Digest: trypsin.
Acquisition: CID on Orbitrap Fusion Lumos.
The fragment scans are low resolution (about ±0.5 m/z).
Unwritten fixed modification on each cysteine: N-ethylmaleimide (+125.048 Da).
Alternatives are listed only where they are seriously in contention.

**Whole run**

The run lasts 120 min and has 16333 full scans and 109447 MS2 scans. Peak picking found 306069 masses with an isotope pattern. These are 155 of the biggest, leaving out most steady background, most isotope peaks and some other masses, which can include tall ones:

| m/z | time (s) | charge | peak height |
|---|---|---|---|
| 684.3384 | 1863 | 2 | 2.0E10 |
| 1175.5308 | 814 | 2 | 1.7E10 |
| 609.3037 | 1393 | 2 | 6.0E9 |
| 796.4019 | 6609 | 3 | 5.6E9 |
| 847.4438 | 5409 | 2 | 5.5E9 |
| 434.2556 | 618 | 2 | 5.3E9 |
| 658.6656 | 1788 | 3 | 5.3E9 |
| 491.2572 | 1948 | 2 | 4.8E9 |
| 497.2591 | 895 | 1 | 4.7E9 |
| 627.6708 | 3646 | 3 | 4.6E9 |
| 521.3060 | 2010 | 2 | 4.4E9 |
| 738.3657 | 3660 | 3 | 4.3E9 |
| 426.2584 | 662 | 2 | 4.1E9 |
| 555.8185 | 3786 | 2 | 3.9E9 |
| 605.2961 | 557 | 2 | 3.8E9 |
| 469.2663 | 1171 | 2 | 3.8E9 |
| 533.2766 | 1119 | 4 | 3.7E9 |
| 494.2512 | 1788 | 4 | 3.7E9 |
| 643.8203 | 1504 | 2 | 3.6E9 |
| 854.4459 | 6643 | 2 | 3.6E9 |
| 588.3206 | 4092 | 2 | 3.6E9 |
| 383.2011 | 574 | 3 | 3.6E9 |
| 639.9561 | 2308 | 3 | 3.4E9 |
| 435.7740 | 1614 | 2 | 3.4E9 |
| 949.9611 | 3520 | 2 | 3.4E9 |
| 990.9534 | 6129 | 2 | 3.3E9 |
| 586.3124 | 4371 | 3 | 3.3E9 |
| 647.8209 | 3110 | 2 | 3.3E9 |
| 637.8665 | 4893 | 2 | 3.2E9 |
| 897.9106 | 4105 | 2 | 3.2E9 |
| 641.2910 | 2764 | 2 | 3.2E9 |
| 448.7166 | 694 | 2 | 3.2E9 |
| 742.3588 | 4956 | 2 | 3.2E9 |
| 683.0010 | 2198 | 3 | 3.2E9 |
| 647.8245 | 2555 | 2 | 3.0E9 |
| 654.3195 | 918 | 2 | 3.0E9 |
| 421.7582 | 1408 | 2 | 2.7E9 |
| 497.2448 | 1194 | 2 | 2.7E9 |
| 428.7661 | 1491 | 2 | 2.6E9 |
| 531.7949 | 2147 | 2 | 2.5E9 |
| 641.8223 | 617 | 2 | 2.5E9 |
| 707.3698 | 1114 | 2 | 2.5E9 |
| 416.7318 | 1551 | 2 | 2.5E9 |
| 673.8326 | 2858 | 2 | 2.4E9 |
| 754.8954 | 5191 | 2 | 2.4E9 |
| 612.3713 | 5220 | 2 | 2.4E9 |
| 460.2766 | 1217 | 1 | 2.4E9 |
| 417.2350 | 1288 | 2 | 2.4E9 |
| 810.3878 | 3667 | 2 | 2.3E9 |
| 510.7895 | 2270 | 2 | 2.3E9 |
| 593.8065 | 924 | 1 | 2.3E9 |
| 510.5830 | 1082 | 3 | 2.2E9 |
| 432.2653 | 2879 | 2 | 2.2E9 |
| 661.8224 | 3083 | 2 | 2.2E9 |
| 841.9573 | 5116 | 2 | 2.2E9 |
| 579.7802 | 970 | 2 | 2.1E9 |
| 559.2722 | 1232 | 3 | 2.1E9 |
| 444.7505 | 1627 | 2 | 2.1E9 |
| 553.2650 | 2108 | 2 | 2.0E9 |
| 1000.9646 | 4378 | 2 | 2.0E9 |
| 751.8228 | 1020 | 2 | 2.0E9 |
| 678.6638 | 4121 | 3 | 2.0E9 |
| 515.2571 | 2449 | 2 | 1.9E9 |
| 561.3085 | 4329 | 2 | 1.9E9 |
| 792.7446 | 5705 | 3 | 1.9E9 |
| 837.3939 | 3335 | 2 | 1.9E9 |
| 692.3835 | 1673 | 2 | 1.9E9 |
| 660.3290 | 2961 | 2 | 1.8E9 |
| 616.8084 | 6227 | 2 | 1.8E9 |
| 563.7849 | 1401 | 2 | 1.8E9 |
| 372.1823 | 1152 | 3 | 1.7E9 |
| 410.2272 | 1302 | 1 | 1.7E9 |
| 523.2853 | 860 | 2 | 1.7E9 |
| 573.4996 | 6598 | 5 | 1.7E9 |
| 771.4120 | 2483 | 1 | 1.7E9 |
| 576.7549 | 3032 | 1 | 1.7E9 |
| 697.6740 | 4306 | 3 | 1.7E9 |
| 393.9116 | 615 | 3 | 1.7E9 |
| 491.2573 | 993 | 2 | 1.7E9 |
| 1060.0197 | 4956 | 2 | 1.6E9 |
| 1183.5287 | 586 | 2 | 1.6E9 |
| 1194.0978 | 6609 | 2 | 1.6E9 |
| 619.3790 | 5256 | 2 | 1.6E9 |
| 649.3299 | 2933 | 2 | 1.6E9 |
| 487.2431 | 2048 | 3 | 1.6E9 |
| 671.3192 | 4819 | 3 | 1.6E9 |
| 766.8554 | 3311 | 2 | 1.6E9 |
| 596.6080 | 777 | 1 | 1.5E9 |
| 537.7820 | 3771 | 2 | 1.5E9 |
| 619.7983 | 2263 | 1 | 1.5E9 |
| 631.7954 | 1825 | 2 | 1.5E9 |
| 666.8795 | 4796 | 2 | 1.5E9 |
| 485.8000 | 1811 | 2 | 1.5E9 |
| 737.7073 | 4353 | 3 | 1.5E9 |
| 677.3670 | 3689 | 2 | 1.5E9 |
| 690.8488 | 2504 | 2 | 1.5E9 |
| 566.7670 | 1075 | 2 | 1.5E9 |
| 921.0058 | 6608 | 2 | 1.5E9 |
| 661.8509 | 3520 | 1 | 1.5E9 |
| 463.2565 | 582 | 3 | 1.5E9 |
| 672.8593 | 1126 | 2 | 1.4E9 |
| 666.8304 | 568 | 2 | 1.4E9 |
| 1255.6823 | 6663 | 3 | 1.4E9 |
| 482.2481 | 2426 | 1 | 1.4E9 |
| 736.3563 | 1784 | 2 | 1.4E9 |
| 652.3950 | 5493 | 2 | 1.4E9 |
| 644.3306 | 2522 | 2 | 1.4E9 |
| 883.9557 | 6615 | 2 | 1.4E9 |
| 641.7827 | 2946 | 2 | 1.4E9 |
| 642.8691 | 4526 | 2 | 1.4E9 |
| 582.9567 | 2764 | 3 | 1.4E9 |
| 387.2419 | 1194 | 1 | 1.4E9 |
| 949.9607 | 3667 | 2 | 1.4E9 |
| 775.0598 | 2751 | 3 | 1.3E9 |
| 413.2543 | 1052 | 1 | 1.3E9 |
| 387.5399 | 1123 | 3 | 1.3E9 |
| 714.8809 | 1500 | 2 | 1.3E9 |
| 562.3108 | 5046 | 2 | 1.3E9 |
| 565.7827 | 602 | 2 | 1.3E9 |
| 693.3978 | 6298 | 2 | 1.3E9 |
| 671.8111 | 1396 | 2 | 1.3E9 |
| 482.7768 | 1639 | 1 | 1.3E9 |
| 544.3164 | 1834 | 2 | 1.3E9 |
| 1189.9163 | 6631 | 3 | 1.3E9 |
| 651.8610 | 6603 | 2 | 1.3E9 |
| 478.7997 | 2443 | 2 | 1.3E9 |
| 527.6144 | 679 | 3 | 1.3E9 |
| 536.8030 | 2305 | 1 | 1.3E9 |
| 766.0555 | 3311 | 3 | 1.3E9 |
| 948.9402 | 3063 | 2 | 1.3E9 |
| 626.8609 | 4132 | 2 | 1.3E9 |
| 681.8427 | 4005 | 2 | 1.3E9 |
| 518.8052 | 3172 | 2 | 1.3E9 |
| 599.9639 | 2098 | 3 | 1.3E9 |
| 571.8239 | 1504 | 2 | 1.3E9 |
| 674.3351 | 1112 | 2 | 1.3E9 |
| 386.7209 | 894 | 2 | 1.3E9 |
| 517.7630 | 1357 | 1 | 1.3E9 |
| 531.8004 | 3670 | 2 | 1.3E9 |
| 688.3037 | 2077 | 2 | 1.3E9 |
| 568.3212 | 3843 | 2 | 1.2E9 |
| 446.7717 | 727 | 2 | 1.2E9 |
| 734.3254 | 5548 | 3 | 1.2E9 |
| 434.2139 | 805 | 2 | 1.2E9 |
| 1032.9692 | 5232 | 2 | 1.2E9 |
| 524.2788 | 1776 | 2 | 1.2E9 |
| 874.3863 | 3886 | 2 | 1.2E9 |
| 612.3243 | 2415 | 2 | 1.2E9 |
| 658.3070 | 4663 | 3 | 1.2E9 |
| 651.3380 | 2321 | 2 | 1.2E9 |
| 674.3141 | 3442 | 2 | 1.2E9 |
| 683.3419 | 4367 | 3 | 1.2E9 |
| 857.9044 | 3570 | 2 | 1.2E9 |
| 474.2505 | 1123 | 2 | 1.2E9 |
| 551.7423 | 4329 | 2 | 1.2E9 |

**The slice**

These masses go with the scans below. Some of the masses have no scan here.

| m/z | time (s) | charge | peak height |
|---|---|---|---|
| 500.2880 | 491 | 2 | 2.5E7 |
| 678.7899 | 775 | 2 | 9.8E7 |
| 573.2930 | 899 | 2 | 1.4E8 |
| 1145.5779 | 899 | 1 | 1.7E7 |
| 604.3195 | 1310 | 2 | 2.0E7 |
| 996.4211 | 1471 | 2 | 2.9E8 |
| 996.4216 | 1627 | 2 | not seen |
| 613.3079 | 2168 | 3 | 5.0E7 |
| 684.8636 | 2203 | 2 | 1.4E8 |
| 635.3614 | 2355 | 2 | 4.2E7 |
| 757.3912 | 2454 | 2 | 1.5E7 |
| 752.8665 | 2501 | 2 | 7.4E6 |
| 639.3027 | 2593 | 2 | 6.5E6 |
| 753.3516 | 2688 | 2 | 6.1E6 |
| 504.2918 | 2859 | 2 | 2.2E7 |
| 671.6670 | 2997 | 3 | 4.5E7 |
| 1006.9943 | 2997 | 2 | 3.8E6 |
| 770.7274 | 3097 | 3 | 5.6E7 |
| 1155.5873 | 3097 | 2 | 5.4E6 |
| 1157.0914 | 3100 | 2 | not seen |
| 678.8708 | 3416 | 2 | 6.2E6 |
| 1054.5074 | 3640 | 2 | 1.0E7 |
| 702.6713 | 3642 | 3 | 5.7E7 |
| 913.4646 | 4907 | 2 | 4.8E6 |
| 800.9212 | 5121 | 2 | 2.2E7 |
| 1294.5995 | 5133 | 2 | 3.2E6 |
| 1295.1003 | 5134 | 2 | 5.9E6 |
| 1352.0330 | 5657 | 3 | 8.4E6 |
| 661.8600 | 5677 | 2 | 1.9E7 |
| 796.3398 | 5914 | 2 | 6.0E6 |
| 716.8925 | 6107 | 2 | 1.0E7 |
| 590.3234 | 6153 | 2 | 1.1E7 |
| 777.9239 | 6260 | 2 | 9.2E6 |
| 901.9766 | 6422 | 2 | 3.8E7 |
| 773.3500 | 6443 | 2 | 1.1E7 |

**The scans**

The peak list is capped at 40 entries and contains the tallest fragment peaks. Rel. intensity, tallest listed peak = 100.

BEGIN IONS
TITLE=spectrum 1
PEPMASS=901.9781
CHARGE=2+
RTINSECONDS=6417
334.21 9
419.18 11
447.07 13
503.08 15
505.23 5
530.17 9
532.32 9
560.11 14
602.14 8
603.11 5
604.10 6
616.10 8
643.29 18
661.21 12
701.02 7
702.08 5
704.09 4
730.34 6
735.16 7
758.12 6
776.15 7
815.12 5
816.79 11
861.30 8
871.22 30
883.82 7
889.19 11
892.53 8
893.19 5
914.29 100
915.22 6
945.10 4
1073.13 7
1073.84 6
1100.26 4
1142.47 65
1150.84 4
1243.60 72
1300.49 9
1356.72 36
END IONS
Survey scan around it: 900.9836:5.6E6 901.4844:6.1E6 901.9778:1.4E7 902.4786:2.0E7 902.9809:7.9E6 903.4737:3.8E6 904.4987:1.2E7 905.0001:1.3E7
Proposed peptide: LGYILTCPSNLGTGLR
ID confidence: 99%
Annotation: y9 (914.29) | y11 (1243.60) | y10 (1142.47) | y12 (1356.72) | b7-18 (871.22) | b6-18 (643.29) | y5 (503.08) | b5 (560.11) | b4 (447.07) | b6 (661.21) | b7 (889.19) | y14(2+) (816.79) | a4 (419.18) | b11 (1300.49) | b3 (334.21) | a5 (532.32) | a7 (861.30) | y6 (616.10) | y13(2+) (735.16) | b9 (1073.13) | y7 (730.34) | y9+i (915.22)

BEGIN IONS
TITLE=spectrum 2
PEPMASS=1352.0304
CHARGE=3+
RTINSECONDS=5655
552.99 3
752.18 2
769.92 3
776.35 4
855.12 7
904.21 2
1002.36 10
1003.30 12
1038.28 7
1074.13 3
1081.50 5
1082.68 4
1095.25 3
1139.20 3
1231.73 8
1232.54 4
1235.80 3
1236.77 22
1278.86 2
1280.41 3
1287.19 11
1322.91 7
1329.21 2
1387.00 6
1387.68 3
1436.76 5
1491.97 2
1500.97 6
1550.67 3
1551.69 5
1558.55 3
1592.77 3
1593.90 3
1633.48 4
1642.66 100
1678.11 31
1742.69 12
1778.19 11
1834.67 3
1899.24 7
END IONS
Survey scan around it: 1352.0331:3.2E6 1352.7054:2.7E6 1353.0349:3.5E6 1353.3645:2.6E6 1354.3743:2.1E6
Proposed peptide: QQELAEAPADQ(+0.98)VEATPVEAAPVVSAPVTTAPVAGPVREEK at M+1
ID confidence: 90%
Annotation: y33(2+) (1642.66) | y34(2+) (1678.11) | y35(2+) (1742.69) | y36(2+) (1778.19) | y26(2+) (1287.19) | y20(2+) (1002.36) | y17(2+) (855.12) | y21(2+) (1038.28) | y38(2+) (1899.24) | y28(2+) (1387.00) | y30(2+) (1500.97) | y10 (1081.50) | y33-18(2+) (1633.48) | y15 (1550.67) | y31(2+) (1558.55) | y37(2+) (1834.67) | y32(2+) (1593.90) | y12-18 (1235.80) | y30-18(2+) (1491.97)

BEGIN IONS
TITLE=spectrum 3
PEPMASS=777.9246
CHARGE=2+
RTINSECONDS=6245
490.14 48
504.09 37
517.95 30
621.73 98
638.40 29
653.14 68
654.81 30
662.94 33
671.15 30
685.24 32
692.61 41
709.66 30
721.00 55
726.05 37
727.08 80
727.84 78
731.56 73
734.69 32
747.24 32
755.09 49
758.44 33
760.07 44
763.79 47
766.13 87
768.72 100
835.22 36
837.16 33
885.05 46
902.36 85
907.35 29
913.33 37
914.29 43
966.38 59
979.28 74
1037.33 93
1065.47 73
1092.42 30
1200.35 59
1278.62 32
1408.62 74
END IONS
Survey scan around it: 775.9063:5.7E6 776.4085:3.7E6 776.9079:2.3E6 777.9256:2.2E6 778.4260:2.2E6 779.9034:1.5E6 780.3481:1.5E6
Proposed peptide: AAVIYAEAIYELTK
ID confidence: 99%
Annotation: precursor-18(2+) (768.72) | y9 (1037.33) | b9 (902.36) | b13 (1408.62) | b10 (1065.47) | y5 (653.14) | y10 (1200.35) | y8 (966.38) | y4 (490.14)

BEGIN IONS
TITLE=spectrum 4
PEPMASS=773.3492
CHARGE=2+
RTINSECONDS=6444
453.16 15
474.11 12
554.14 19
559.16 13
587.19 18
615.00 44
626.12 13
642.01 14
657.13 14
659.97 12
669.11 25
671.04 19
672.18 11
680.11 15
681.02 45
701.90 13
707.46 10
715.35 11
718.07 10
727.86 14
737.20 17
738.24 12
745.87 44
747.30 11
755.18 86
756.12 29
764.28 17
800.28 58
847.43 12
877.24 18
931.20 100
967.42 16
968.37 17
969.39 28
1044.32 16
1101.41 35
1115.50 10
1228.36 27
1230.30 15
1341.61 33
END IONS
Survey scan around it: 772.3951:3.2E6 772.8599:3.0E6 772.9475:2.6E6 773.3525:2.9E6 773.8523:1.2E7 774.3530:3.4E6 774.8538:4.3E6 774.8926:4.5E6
Proposed peptide: AIMEGIMMDTMFR
ID confidence: 99%
Annotation: y7 (931.20) | y6 (800.28) | y11(2+) (681.02) | b6 (615.00) | y9 (1101.41) | y5 (669.11) | y4 (554.14) | a6 (587.19) | b8 (877.24) | precursor-18(2+) (764.28) | y8 (1044.32) | y3 (453.16) | y10 (1230.30) | a5 (474.11)

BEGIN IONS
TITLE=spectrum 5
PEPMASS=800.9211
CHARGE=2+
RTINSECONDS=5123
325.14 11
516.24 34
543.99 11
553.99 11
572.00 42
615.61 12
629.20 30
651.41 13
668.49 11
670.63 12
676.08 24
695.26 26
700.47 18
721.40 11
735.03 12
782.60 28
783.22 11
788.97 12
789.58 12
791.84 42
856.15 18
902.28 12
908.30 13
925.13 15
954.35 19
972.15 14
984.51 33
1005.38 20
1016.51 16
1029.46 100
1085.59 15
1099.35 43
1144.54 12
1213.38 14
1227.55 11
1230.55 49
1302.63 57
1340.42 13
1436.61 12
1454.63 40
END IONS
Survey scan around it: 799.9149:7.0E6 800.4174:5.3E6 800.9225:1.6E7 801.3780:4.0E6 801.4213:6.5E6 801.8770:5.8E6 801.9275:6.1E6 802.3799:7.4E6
Proposed peptide: EAAVMDGANILQQIK
ID confidence: 99%
Annotation: y11 (1230.55) | y10 (1099.35) | precursor-18(2+) (791.84) | b14 (1454.63) | y4 (516.24) | y9 (984.51) | y5 (629.20) | b10-18 (954.35) | y7 (856.15) | b11 (1085.59) | b10 (972.15) | b12 (1213.38) | b14-18 (1436.61) | y11(2+) (615.61)

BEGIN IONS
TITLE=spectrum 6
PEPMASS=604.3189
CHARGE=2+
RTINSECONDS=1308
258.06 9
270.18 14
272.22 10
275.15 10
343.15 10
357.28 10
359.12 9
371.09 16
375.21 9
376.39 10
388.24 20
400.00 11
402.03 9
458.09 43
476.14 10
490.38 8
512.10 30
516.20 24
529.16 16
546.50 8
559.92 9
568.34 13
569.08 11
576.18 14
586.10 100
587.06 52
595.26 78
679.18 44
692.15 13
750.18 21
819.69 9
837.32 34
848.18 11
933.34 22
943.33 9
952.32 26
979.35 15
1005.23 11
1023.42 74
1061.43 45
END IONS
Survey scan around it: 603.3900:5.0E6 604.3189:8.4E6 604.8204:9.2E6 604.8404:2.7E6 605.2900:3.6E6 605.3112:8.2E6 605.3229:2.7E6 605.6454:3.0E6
Proposed peptide: AIADSAYQIQK
ID confidence: 99%
Annotation: precursor-18(2+) (595.26) | y9 (1023.42) | b10 (1061.43) | y5 (679.18) | b5 (458.09) | y7 (837.32) | y9(2+) or b6-17 (512.10) | y8 (952.32) | y4 (516.20) | b9 (933.34) | y6 (750.18) | y3 (388.24) | b4 (371.09) | b6 (529.16) | b7 (692.15) | a4 (343.15) | y2 (275.15) | y2-17 (258.06)

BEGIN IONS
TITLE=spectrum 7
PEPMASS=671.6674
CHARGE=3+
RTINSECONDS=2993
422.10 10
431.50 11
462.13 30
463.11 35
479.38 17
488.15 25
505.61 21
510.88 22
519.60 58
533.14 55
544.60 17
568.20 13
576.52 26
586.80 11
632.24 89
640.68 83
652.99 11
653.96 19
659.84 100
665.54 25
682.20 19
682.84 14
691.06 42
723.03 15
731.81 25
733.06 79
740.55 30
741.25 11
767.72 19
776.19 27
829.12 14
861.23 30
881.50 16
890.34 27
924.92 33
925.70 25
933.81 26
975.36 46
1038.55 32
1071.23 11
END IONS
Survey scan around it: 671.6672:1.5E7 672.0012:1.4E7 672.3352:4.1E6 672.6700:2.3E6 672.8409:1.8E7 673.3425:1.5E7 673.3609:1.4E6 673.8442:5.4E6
Proposed peptide: SNEHTQEVLNQTVADLSK
ID confidence: 99%
Annotation: y6 (632.24) | b11(2+) (640.68) | y7 (733.06) | b9(2+) (519.60) | y5 (533.14) | y9 (975.36) | b12(2+) (691.06) | b8(2+) (463.11) | b9 (1038.55) | b13(2+) (740.55) | y8 (861.23) | y4 (462.13) | b14(2+) (776.19) | b16(2+) (890.34) | b17(2+) (933.81) | b10(2+) (576.52) | precursor-18(3+) (665.54) | y9(2+) (488.15) | b13-18(2+) (731.81) | b12-18(2+) (682.20) | y10(2+) (544.60) | b16-18(2+) (881.50) | y13(2+) (723.03)

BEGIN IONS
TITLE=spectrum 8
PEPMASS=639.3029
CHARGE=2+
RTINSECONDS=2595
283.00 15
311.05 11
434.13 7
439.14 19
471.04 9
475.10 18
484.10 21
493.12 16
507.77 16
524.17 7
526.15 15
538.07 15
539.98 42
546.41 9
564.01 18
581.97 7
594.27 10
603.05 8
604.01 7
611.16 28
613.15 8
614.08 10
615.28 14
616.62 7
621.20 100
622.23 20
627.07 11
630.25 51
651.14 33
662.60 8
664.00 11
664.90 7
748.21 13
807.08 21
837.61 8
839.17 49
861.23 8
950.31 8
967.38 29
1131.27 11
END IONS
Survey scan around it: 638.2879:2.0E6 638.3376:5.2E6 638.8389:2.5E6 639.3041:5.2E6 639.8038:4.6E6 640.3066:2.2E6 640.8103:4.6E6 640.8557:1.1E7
Proposed peptide: YFQGMSAAQFK
ID confidence: 99%
Annotation: precursor-18(2+) (630.25) | y8 (839.17) | y6 (651.14) | y9 (967.38) | y9(2+) (484.10) | b3 (439.14) | y5 (564.01) | y4-18 or y9-18(2+) (475.10) | y4 (493.12) | a2 (283.00) | b5 (627.07) | b2 (311.05) | b10 (1131.27) | y9-17 (950.31)

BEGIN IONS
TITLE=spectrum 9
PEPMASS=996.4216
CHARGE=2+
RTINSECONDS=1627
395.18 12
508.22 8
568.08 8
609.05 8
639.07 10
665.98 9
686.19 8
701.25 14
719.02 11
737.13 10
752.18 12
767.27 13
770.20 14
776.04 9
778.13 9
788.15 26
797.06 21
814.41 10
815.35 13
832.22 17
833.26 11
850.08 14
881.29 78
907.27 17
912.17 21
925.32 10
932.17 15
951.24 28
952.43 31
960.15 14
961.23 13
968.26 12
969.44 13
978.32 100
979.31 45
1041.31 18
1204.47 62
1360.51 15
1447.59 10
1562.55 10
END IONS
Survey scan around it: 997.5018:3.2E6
Proposed peptide: AASAEDSGVYEDGTAEEYK
ID confidence: 99%
Annotation: y10 (1204.47) | b10 (951.24) | b9 (788.15) | y8 (912.17) | y7 (797.06) | y9 (1041.31) | y12 (1360.51) | b9-18 (770.20) | y13 (1447.59) | y14 (1562.55) | y17(2+) (925.32) | y5 (639.07) | y4 (568.08)

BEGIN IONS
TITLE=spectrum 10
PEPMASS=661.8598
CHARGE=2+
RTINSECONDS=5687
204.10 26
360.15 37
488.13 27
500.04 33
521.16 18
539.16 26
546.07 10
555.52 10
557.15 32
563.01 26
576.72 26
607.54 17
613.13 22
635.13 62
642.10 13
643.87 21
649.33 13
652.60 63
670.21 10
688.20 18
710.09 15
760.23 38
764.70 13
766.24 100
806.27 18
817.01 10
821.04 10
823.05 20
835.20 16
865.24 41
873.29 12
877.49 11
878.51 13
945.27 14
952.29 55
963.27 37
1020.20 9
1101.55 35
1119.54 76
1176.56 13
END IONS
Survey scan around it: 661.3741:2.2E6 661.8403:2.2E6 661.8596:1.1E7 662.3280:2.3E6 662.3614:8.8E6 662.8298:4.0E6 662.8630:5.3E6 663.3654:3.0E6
Proposed peptide: GLSLSVMFQGVGK
ID confidence: 99%
Annotation: y7 (766.24) | b11 (1119.54) | precursor-18(2+) (652.60) | y6 (635.13) | y9 (952.29) | y8 (865.24) | y4 (360.15) | b9 (963.27) | b11-18 (1101.55) | b6 (557.15) | y5 (488.13) | b6-18 (539.16) | y11(2+) (576.72) | y2 (204.10) | b7 (688.20) | b8 (835.20) | b9-18 (945.27) | b12 (1176.56) | b7-18 (670.21) | b10 (1020.20)

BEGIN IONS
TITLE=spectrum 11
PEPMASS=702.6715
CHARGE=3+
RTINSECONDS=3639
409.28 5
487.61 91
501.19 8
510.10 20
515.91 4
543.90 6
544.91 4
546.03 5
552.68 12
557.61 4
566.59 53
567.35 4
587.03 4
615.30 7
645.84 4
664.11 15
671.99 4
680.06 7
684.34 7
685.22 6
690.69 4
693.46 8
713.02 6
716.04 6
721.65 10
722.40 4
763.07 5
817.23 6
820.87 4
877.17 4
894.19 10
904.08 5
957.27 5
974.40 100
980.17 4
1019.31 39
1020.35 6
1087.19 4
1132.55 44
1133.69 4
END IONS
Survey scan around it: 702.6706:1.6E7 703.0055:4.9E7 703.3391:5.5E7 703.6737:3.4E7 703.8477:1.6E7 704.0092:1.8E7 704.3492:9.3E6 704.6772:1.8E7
Proposed peptide: RGMEELTSDIPNVSEEATK
ID confidence: 99%
Annotation: y9 (974.40) | y9(2+) (487.61) | b10(2+) (566.59) | b10 (1132.55) | b9 (1019.31) | b9(2+) (510.10) | y6 (664.11) | b13(2+) (721.65) | b16(2+) (894.19) | b9-18(2+) (501.19) | b11(2+) (615.30) | b7 (817.23) | b9+i (1020.35) | b10+i (1133.69) | y8 (877.17)

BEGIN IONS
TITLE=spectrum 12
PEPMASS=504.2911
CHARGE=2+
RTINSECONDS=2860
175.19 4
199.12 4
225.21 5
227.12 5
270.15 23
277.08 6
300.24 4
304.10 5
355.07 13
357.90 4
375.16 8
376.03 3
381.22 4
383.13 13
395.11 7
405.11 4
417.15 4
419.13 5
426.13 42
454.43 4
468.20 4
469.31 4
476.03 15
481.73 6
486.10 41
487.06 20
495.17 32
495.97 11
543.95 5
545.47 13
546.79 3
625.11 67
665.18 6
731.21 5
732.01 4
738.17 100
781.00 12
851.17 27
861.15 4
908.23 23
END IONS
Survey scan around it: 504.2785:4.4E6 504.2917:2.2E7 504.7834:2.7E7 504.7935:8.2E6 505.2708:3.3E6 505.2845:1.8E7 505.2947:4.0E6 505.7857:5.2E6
Proposed peptide: VGIIETTFK
ID confidence: 99%
Annotation: y6 (738.17) | y5 (625.11) | y7(2+) (426.13) | precursor-18(2+) (495.17) | y7 (851.17) | y8 (908.23) | b3 (270.15) | b4 (383.13) | a4 (355.07) | y3 (395.11) | y2-17 (277.08) | b8 (861.15)

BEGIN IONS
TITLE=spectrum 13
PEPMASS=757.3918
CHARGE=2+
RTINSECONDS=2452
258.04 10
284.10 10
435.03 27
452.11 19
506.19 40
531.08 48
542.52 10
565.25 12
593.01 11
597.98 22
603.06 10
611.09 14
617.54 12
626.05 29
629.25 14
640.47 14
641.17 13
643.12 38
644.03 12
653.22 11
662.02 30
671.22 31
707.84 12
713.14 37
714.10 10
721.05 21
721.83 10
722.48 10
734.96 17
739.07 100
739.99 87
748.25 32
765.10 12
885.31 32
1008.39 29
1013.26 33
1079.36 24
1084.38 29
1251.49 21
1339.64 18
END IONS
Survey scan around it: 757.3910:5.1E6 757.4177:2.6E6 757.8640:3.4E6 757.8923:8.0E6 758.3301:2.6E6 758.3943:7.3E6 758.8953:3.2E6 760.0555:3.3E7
Proposed peptide: TAEQAQEIHAFIR
ID confidence: 98%
Annotation: y4 (506.19) | y5 (643.12) | y8 (1013.26) | precursor-18(2+) (748.25) | y7 (885.31) | y11(2+) (671.22) | y5-17 (626.05) | y9 (1084.38) | b9 (1008.39) | y3 (435.03) | b10 (1079.36) | b12 (1339.64) | b6-18 (611.09) | b6 (629.25) | y5+i (644.03) | b3-18 (284.10) | y9(2+) (542.52)

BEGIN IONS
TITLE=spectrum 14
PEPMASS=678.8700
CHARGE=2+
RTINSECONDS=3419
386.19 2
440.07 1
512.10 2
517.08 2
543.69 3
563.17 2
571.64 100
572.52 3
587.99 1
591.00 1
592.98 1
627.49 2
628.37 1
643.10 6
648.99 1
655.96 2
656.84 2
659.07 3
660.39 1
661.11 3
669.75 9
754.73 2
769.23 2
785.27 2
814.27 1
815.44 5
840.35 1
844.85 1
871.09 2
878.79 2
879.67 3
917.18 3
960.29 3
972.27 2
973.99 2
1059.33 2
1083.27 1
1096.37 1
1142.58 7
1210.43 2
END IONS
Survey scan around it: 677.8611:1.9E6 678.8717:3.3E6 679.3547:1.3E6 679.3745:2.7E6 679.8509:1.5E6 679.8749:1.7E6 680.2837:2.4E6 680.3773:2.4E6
Proposed peptide: unidentified

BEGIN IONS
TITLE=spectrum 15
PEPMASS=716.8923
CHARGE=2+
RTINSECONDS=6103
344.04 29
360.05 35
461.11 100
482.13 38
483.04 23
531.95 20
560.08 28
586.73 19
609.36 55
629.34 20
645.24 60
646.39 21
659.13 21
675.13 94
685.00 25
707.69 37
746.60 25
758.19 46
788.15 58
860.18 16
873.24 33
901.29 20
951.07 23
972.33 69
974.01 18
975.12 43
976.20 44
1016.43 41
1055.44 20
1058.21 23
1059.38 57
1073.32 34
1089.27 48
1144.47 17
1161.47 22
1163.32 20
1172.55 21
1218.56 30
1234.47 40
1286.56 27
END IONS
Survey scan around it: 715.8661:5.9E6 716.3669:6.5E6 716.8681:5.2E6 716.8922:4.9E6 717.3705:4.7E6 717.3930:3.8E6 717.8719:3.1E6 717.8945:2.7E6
Proposed peptide: VVAFDLLDVTANR
ID confidence: 99%
Annotation: y4 (461.11) | y6 (675.13) | b9 (972.33) | b6 (645.24) | y7 (788.15) | b7 (758.19) | y9 (1016.43) | y11 (1234.47) | precursor-18(2+) (707.69) | y3 (360.05) | b10 (1073.32) | b8 (873.24) | y5 (560.08) | b6+i (646.39) | y8 (901.29) | y10 (1163.32) | b10-18 (1055.44) | b5 (531.95) | b11 (1144.47)

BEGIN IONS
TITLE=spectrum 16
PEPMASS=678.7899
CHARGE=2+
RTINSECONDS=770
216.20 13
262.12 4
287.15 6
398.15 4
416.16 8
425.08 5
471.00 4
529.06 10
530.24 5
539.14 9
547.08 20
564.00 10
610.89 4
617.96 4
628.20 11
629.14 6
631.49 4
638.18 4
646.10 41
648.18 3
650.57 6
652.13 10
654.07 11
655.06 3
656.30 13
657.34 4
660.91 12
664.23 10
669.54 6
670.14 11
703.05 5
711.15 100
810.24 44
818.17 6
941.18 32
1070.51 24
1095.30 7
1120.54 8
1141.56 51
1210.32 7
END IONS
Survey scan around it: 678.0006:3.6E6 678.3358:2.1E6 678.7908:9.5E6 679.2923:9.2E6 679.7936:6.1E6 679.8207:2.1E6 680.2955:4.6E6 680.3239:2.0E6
Proposed peptide: SQAEMVGDNYDK
ID confidence: 99%
Annotation: y6 (711.15) | y10 (1141.56) | y7 (810.24) | b6 (646.10) | y8 (941.18) | y9 (1070.51) | b5 (547.08) | b2 (216.20) | y5 (654.07) | b6-18 (628.20) | b5-18 (529.06) | y4 (539.14) | b4 (416.16) | b11 (1210.32) | b10 (1095.30) | b3 (287.15) | b8 (818.17) | b7 (703.05) | y3 (425.08) | b4-18 (398.15) | y8(2+) (471.00) | y2 (262.12) | y5+i (655.06)

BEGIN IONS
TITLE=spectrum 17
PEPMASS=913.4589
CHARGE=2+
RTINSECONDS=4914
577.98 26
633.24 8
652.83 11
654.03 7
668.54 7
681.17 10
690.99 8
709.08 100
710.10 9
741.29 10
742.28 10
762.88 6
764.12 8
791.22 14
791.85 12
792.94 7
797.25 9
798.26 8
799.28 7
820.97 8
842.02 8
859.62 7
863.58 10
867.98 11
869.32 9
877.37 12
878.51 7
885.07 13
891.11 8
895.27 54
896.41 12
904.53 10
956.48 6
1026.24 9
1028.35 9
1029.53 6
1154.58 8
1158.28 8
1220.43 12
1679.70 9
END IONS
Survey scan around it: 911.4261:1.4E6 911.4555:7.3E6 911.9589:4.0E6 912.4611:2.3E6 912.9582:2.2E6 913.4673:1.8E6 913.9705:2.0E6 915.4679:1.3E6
Proposed peptide: no reliable match

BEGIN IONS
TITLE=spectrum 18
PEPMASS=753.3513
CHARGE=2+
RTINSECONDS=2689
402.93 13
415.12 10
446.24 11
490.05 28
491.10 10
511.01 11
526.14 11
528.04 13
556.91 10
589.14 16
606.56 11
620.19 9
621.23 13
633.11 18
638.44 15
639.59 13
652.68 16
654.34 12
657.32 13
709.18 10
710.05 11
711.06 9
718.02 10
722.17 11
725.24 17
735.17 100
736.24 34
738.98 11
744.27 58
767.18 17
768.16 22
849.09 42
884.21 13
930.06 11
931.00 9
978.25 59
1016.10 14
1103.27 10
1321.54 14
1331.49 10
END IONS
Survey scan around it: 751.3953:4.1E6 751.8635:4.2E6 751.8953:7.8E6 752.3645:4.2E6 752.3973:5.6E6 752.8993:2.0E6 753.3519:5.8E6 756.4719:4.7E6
Proposed peptide: IADDLETDTDEIR
ID confidence: 99%
Annotation: y8 (978.25) | precursor-18(2+) (744.27) | y7 (849.09) | y5 (633.11) | y11 (1321.54) | b6 (657.32) | b5 (528.04) | b12 (1331.49) | b4 (415.12)

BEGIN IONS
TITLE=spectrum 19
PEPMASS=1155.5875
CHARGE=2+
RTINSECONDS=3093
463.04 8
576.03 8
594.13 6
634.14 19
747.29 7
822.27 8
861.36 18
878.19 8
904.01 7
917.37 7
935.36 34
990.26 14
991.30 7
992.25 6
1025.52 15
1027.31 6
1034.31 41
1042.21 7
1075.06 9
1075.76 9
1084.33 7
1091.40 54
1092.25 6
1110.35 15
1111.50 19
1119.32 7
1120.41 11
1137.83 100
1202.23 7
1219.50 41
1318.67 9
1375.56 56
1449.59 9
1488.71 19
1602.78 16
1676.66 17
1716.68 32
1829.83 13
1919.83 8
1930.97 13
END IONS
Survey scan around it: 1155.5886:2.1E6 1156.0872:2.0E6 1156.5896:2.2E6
Proposed peptide: LEHTINNLGVQTENITAAESR
ID confidence: 99%
Annotation: y13 (1375.56) | y10 (1091.40) | y11 (1219.50) | y19(2+) (1034.31) | b8 (935.36) | y16 (1716.68) | y6 (634.14) | y14 (1488.71) | y8 (861.36) | b15 (1676.66) | y15 (1602.78) | y19-18(2+) or b19(2+) (1025.52) | y9 (990.26) | y17 (1829.83) | y18 (1930.97) | y12 (1318.67) | b13 (1449.59) | b7 (822.27) | b4-18 (463.04) | b18 (1919.83) | y9+i (991.30) | b8-18 (917.37) | y7 (747.29) | b5 (594.13) | y10+i (1092.25)

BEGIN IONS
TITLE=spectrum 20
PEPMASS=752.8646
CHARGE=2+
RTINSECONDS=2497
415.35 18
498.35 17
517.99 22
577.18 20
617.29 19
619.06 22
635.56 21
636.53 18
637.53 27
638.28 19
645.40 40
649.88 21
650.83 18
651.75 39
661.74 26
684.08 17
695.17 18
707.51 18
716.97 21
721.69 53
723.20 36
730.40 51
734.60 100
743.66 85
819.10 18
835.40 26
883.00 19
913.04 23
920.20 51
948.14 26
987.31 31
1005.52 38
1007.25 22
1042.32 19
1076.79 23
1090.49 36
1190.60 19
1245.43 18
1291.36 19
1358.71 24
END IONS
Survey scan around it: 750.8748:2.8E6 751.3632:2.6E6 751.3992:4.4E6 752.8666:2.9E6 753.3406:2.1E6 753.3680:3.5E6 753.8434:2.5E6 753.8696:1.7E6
Proposed peptide: no peptide assigned

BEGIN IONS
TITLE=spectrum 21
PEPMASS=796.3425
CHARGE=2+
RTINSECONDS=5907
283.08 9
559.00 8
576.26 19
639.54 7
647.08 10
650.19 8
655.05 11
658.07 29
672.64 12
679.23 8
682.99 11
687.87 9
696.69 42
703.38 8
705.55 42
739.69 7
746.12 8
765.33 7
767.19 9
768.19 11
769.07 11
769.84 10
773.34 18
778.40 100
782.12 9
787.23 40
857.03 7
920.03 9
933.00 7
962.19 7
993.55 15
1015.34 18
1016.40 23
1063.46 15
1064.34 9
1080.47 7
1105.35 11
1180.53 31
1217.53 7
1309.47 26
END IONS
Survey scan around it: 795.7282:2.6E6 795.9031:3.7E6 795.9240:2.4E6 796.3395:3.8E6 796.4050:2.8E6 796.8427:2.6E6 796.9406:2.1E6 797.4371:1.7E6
Proposed peptide: NDPHLCDFIETY
ID confidence: 99%
Annotation: b11(2+) (705.55) | b9 (1180.53) | b10 (1309.47) | y7 (1015.34) | y2 (283.08) | y11(2+) (739.69)

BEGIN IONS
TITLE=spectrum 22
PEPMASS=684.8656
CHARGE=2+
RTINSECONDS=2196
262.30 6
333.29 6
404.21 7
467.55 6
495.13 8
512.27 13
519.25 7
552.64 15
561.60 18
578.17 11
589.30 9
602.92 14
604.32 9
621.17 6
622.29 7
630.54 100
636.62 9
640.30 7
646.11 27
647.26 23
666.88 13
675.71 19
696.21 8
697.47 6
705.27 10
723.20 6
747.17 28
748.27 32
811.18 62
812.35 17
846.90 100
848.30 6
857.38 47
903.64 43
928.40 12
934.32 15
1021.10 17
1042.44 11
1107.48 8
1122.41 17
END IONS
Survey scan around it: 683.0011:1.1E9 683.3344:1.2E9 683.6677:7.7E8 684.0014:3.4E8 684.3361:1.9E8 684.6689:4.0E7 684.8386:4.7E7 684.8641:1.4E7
Proposed peptide: VNLNAPLQAGESR
ID confidence: 99%
Annotation: y8 (857.38) | y6 (647.26) | precursor-18(2+) (675.71) | b5 (512.27) | y9 (928.40) | y10 (1042.44) | y11(2+) (578.17) | b7-17 (705.27) | b5-17 (495.13) | b11 (1107.48) | y5 (519.25)

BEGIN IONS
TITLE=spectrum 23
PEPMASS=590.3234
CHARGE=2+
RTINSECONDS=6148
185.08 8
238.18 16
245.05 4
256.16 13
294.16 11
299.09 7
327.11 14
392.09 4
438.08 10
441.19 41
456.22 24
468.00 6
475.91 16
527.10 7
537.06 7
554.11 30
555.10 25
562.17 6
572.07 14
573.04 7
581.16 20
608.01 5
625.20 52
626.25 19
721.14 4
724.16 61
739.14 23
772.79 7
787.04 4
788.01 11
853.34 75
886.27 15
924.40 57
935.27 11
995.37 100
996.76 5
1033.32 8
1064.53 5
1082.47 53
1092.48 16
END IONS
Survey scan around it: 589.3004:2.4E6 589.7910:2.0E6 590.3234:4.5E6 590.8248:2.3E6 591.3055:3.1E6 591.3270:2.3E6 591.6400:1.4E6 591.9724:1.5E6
Proposed peptide: PSAAEVAIFFK
ID confidence: 99%
Annotation: y9 (995.37) | y7 (853.34) | y6 (724.16) | y8 (924.40) | y10 (1082.47) | y5 (625.20) | y3 (441.19) | y4 (554.11) | b5 (456.22) | b8 (739.14) | precursor-18(2+) (581.16) | b3-18 (238.18) | b9 (886.27) | b4 (327.11) | b3 (256.16) | y2 (294.16) | b5-18 (438.08) | b2 (185.08) | b10 (1033.32) | a4 (299.09) | a6 (527.10) | y10-18 (1064.53) | b8-18 (721.14)

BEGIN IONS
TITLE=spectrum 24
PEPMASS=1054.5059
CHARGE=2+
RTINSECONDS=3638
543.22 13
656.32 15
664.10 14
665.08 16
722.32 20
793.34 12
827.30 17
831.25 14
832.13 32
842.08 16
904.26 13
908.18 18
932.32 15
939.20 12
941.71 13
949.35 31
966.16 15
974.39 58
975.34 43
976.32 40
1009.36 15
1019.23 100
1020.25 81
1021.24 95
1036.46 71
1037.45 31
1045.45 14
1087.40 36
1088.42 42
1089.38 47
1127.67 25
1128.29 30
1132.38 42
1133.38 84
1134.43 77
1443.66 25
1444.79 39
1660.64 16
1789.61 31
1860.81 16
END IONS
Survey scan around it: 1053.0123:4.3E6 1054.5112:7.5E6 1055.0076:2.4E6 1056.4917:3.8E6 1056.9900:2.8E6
Proposed peptide: RGMEELTSDIPNVSEEATK at M+2
ID confidence: 60%
Annotation: b9 (1019.23) | b9+i (1020.25) | y9 (974.39) | y9+i (975.34) | b10 (1132.38) | y10 (1087.40) | precursor-17(2+) (1045.45) | y6 (664.10) | b8 (904.26)

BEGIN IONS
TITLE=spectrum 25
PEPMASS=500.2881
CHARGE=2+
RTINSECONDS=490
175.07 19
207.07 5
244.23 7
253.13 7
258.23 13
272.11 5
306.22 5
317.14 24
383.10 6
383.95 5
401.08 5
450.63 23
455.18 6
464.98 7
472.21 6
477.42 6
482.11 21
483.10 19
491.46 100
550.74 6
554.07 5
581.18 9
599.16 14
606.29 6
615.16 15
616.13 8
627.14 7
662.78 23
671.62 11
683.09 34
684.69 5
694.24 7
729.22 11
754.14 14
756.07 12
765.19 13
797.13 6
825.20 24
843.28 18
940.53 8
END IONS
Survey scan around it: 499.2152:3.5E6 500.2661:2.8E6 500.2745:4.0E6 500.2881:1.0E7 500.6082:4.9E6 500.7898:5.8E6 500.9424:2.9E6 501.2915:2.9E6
Proposed peptide: RNLGIEAAR
ID confidence: 99%
Annotation: precursor-18(2+) (491.46) | b6 (683.09) | y3 (317.14) | b8 (825.20) | y1 (175.07) | y8 (843.28) | b7 (754.14) | y6-17 (599.16) | y7 (729.22) | b2-18 (253.13) | b5 (554.07)

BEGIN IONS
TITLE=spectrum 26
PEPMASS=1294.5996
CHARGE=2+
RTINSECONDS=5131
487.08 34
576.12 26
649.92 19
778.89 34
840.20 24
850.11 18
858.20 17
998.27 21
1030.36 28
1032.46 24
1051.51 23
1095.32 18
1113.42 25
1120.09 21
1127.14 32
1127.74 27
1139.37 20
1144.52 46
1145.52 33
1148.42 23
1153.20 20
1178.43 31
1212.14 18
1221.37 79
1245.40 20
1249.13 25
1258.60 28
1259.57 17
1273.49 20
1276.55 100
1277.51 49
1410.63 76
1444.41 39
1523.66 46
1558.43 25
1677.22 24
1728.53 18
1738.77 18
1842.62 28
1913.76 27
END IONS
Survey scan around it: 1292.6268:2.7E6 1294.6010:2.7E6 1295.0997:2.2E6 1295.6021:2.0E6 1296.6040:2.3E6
Proposed peptide: CEEYEASQIHENGLNAVLNTTK
ID confidence: 99%
Annotation: b21(2+) (1221.37) | y13 (1410.63) | y11 (1144.52) | y14 (1523.66) | b11 (1444.41) | b5 (778.89) | b3 (487.08) | y11+i (1145.52) | b9 (1178.43) | b15 (1842.62) | y10 (1030.36) | b16 (1913.76) | y5 (576.12) | b12 (1558.43) | y19(2+) (1051.51) | y12 (1273.49) | b4 (649.92) | b6 (850.11) | y16 (1738.77) | b14 (1728.53)

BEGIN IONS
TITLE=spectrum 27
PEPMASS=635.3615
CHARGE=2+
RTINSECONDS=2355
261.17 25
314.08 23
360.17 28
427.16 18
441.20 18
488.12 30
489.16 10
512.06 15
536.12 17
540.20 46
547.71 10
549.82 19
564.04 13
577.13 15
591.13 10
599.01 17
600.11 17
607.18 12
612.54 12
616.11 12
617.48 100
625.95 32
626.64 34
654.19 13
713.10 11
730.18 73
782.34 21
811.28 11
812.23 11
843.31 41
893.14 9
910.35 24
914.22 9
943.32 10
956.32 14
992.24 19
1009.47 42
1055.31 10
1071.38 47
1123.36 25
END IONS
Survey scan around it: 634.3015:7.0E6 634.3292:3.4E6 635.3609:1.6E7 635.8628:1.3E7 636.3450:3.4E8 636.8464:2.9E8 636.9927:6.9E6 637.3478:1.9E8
Proposed peptide: VVDLLNQQVNK
ID confidence: 99%
Annotation: y6 (730.18) | y9 (1071.38) | b5 (540.20) | b9 (1009.47) | y7 (843.31) | precursor-18(2+) (626.64) | y4 (488.12) | y3 (360.17) | b10 (1123.36) | b8 (910.35) | b3 (314.08) | b7 (782.34) | b4 (427.16) | y9(2+) (536.12) | y8 (956.32) | b6 (654.19) | y5 (616.11) | y4+i (489.16)

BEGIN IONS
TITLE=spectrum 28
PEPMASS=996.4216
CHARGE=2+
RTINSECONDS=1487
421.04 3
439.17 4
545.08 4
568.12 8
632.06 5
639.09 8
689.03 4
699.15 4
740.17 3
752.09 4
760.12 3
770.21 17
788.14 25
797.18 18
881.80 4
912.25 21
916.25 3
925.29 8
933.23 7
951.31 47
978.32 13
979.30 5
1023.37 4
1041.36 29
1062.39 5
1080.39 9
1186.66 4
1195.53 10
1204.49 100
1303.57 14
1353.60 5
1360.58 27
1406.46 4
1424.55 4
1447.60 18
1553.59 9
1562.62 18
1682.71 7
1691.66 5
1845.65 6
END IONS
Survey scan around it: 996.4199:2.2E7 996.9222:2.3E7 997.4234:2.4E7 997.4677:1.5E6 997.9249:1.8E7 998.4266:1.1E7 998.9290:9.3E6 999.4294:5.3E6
The same precursor as scan 9, but 2 min earlier. Recurring here: scan 9's y7, y8, y9, y10, y12, y13, y14 and y17(2+).
Proposed peptide: AASAEDSGVYEDGTAEEYK
ID confidence: 99%
Annotation: y10 (1204.49) | b10 (951.31) | y9 (1041.36) | y12 (1360.58) | b9 (788.14) | y8 (912.25) | y7 (797.18) | y14 (1562.62) | y13 (1447.60) | b9-18 (770.21) | y11 (1303.57) | b12 (1195.53) | b11 (1080.39) | b16 (1553.59) | y17(2+) (925.29) | y4 (568.12) | b17 (1682.71) | b10-18 (933.23) | b18 (1845.65) | y15 (1691.66) | b11-18 (1062.39) | b14 (1353.60) | y3 (439.17) | b6 (545.08) | y16(2+) (881.80) | b15 (1424.55) | y9-18 (1023.37) | b15-18 (1406.46) | y6 (740.17) | y17-18(2+) (916.25) | y3-18 (421.04)

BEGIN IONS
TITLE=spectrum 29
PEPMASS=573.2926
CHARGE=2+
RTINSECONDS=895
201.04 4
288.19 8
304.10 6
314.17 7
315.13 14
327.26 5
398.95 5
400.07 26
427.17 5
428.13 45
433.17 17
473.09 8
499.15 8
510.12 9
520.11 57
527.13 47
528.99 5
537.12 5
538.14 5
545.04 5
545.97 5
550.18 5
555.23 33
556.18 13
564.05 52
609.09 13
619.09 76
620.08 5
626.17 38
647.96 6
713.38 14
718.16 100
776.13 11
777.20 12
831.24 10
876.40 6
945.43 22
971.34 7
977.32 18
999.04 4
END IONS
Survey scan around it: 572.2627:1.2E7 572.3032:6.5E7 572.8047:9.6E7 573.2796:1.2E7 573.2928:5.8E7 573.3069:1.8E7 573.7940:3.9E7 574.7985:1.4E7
Proposed peptide: AENIVVSEER
ID confidence: 99%
Annotation: y6 (718.16) | y5 (619.09) | y4 (520.11) | precursor-18(2+) (564.05) | b5 (527.13) | b4 (428.13) | b6 (626.17) | a4 (400.07) | y8 (945.43) | y3 (433.17) | b7 (713.38) | b3 (315.13) | b6-17 (609.09) | y7 (831.24) | b5-17 (510.12) | a5 (499.15) | y8(2+) (473.09) | b9 (971.34) | y2 (304.10) | y5+i (620.08) | b2 (201.04)

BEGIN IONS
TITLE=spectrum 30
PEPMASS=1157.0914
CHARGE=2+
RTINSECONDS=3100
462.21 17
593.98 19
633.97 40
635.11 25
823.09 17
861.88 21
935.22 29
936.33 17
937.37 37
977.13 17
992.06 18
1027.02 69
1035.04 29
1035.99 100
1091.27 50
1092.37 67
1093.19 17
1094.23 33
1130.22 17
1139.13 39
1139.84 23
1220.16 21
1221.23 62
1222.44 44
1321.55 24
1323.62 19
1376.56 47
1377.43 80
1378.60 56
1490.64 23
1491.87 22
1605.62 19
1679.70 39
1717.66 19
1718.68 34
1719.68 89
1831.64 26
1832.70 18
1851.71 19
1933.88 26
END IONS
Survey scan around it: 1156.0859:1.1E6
Proposed peptide: LEHTINNLGVQTEN(+0.98)ITAAESR at M+2
ID confidence: 25%
Alternative assignments: LEHTINNLGVQ(+0.98)TENITAAESR at M+2, 15%; LEHTINN(+0.98)LGVQTENITAAESR at M+2, 15%; LEHTIN(+0.98)NLGVQTENITAAESR at M+2, 10%
Annotation under the best match: y10 (1092.37) | b10 (1091.27) | y13 (1376.56) | y6 (633.97) | b8 (935.22) | y19(2+) (1035.04) | b17-18 (1831.64) | y11 (1220.16) | y16 (1717.66) | b5 (593.98) | b9 (992.06) | b8+i (936.33) | y10+i (1093.19) | y4 (462.21)

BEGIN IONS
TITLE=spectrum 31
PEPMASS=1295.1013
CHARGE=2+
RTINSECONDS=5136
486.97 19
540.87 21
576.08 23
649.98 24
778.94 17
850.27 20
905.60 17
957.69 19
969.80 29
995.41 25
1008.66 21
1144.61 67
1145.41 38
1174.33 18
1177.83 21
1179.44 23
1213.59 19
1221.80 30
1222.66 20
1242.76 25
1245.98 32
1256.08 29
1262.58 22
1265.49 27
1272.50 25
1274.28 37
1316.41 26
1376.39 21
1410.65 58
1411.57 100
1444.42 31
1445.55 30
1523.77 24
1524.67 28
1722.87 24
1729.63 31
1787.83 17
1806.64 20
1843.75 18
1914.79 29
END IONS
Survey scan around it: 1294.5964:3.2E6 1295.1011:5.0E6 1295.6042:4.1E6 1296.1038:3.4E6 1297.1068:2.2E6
Proposed peptide: CEEYEASQIHENGLNAVLNTTK at M+1
ID confidence: 65%
Alternative assignments: CEEYEASQ(+0.98)IHENGLNAVLNTTK, 20%
Either deamidation, or the instrument picked a heavier isotope.
Annotation under the best match: y11 (1144.61) | y13 (1410.65) | b11 (1444.42) | b21(2+) (1221.80) | b11+i (1445.55) | y18(2+) (969.80) | b4 (649.98) | y14 (1523.77) | y5 (576.08) | b6 (850.27) | b3 (486.97) | b5 (778.94) | y17(2+) (905.60)

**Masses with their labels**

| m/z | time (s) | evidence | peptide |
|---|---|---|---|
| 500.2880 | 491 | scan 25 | RNLGIEAAR |
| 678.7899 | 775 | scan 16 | SQAEMVGDNYDK |
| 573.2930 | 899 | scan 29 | AENIVVSEER |
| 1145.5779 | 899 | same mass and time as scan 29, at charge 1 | AENIVVSEER |
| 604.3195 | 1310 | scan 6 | AIADSAYQIQK |
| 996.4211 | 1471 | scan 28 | AASAEDSGVYEDGTAEEYK |
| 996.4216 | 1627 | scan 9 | AASAEDSGVYEDGTAEEYK |
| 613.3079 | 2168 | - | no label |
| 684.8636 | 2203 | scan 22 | VNLNAPLQAGESR |
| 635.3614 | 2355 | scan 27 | VVDLLNQQVNK |
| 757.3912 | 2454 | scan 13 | TAEQAQEIHAFIR |
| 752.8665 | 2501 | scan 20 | no label |
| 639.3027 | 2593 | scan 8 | YFQGMSAAQFK |
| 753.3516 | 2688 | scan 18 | IADDLETDTDEIR |
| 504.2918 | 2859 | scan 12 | VGIIETTFK |
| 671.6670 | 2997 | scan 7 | SNEHTQEVLNQTVADLSK |
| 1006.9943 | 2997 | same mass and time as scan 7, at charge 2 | SNEHTQEVLNQTVADLSK |
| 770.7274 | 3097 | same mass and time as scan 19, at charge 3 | LEHTINNLGVQTENITAAESR |
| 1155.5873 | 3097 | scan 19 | LEHTINNLGVQTENITAAESR |
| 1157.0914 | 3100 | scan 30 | LEHTINNLGVQTEN(+0.98)ITAAESR at M+2 (only a guess) |
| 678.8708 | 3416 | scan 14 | no label |
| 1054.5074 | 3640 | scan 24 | RGMEELTSDIPNVSEEATK at M+2 (uncertain) |
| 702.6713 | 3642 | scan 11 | RGMEELTSDIPNVSEEATK |
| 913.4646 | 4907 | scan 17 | no label |
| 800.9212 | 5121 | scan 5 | EAAVMDGANILQQIK |
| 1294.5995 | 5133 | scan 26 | CEEYEASQIHENGLNAVLNTTK |
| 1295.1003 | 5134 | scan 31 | CEEYEASQIHENGLNAVLNTTK at M+1 (uncertain) |
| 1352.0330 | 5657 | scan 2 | QQELAEAPADQ(+0.98)VEATPVEAAPVVSAPVTTAPVAGPVREEK at M+1 |
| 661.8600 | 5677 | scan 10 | GLSLSVMFQGVGK |
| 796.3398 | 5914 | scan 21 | NDPHLCDFIETY |
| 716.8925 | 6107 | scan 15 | VVAFDLLDVTANR |
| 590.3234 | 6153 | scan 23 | PSAAEVAIFFK |
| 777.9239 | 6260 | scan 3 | AAVIYAEAIYELTK |
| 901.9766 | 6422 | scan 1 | LGYILTCPSNLGTGLR |
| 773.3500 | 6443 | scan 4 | AIMEGIMMDTMFR |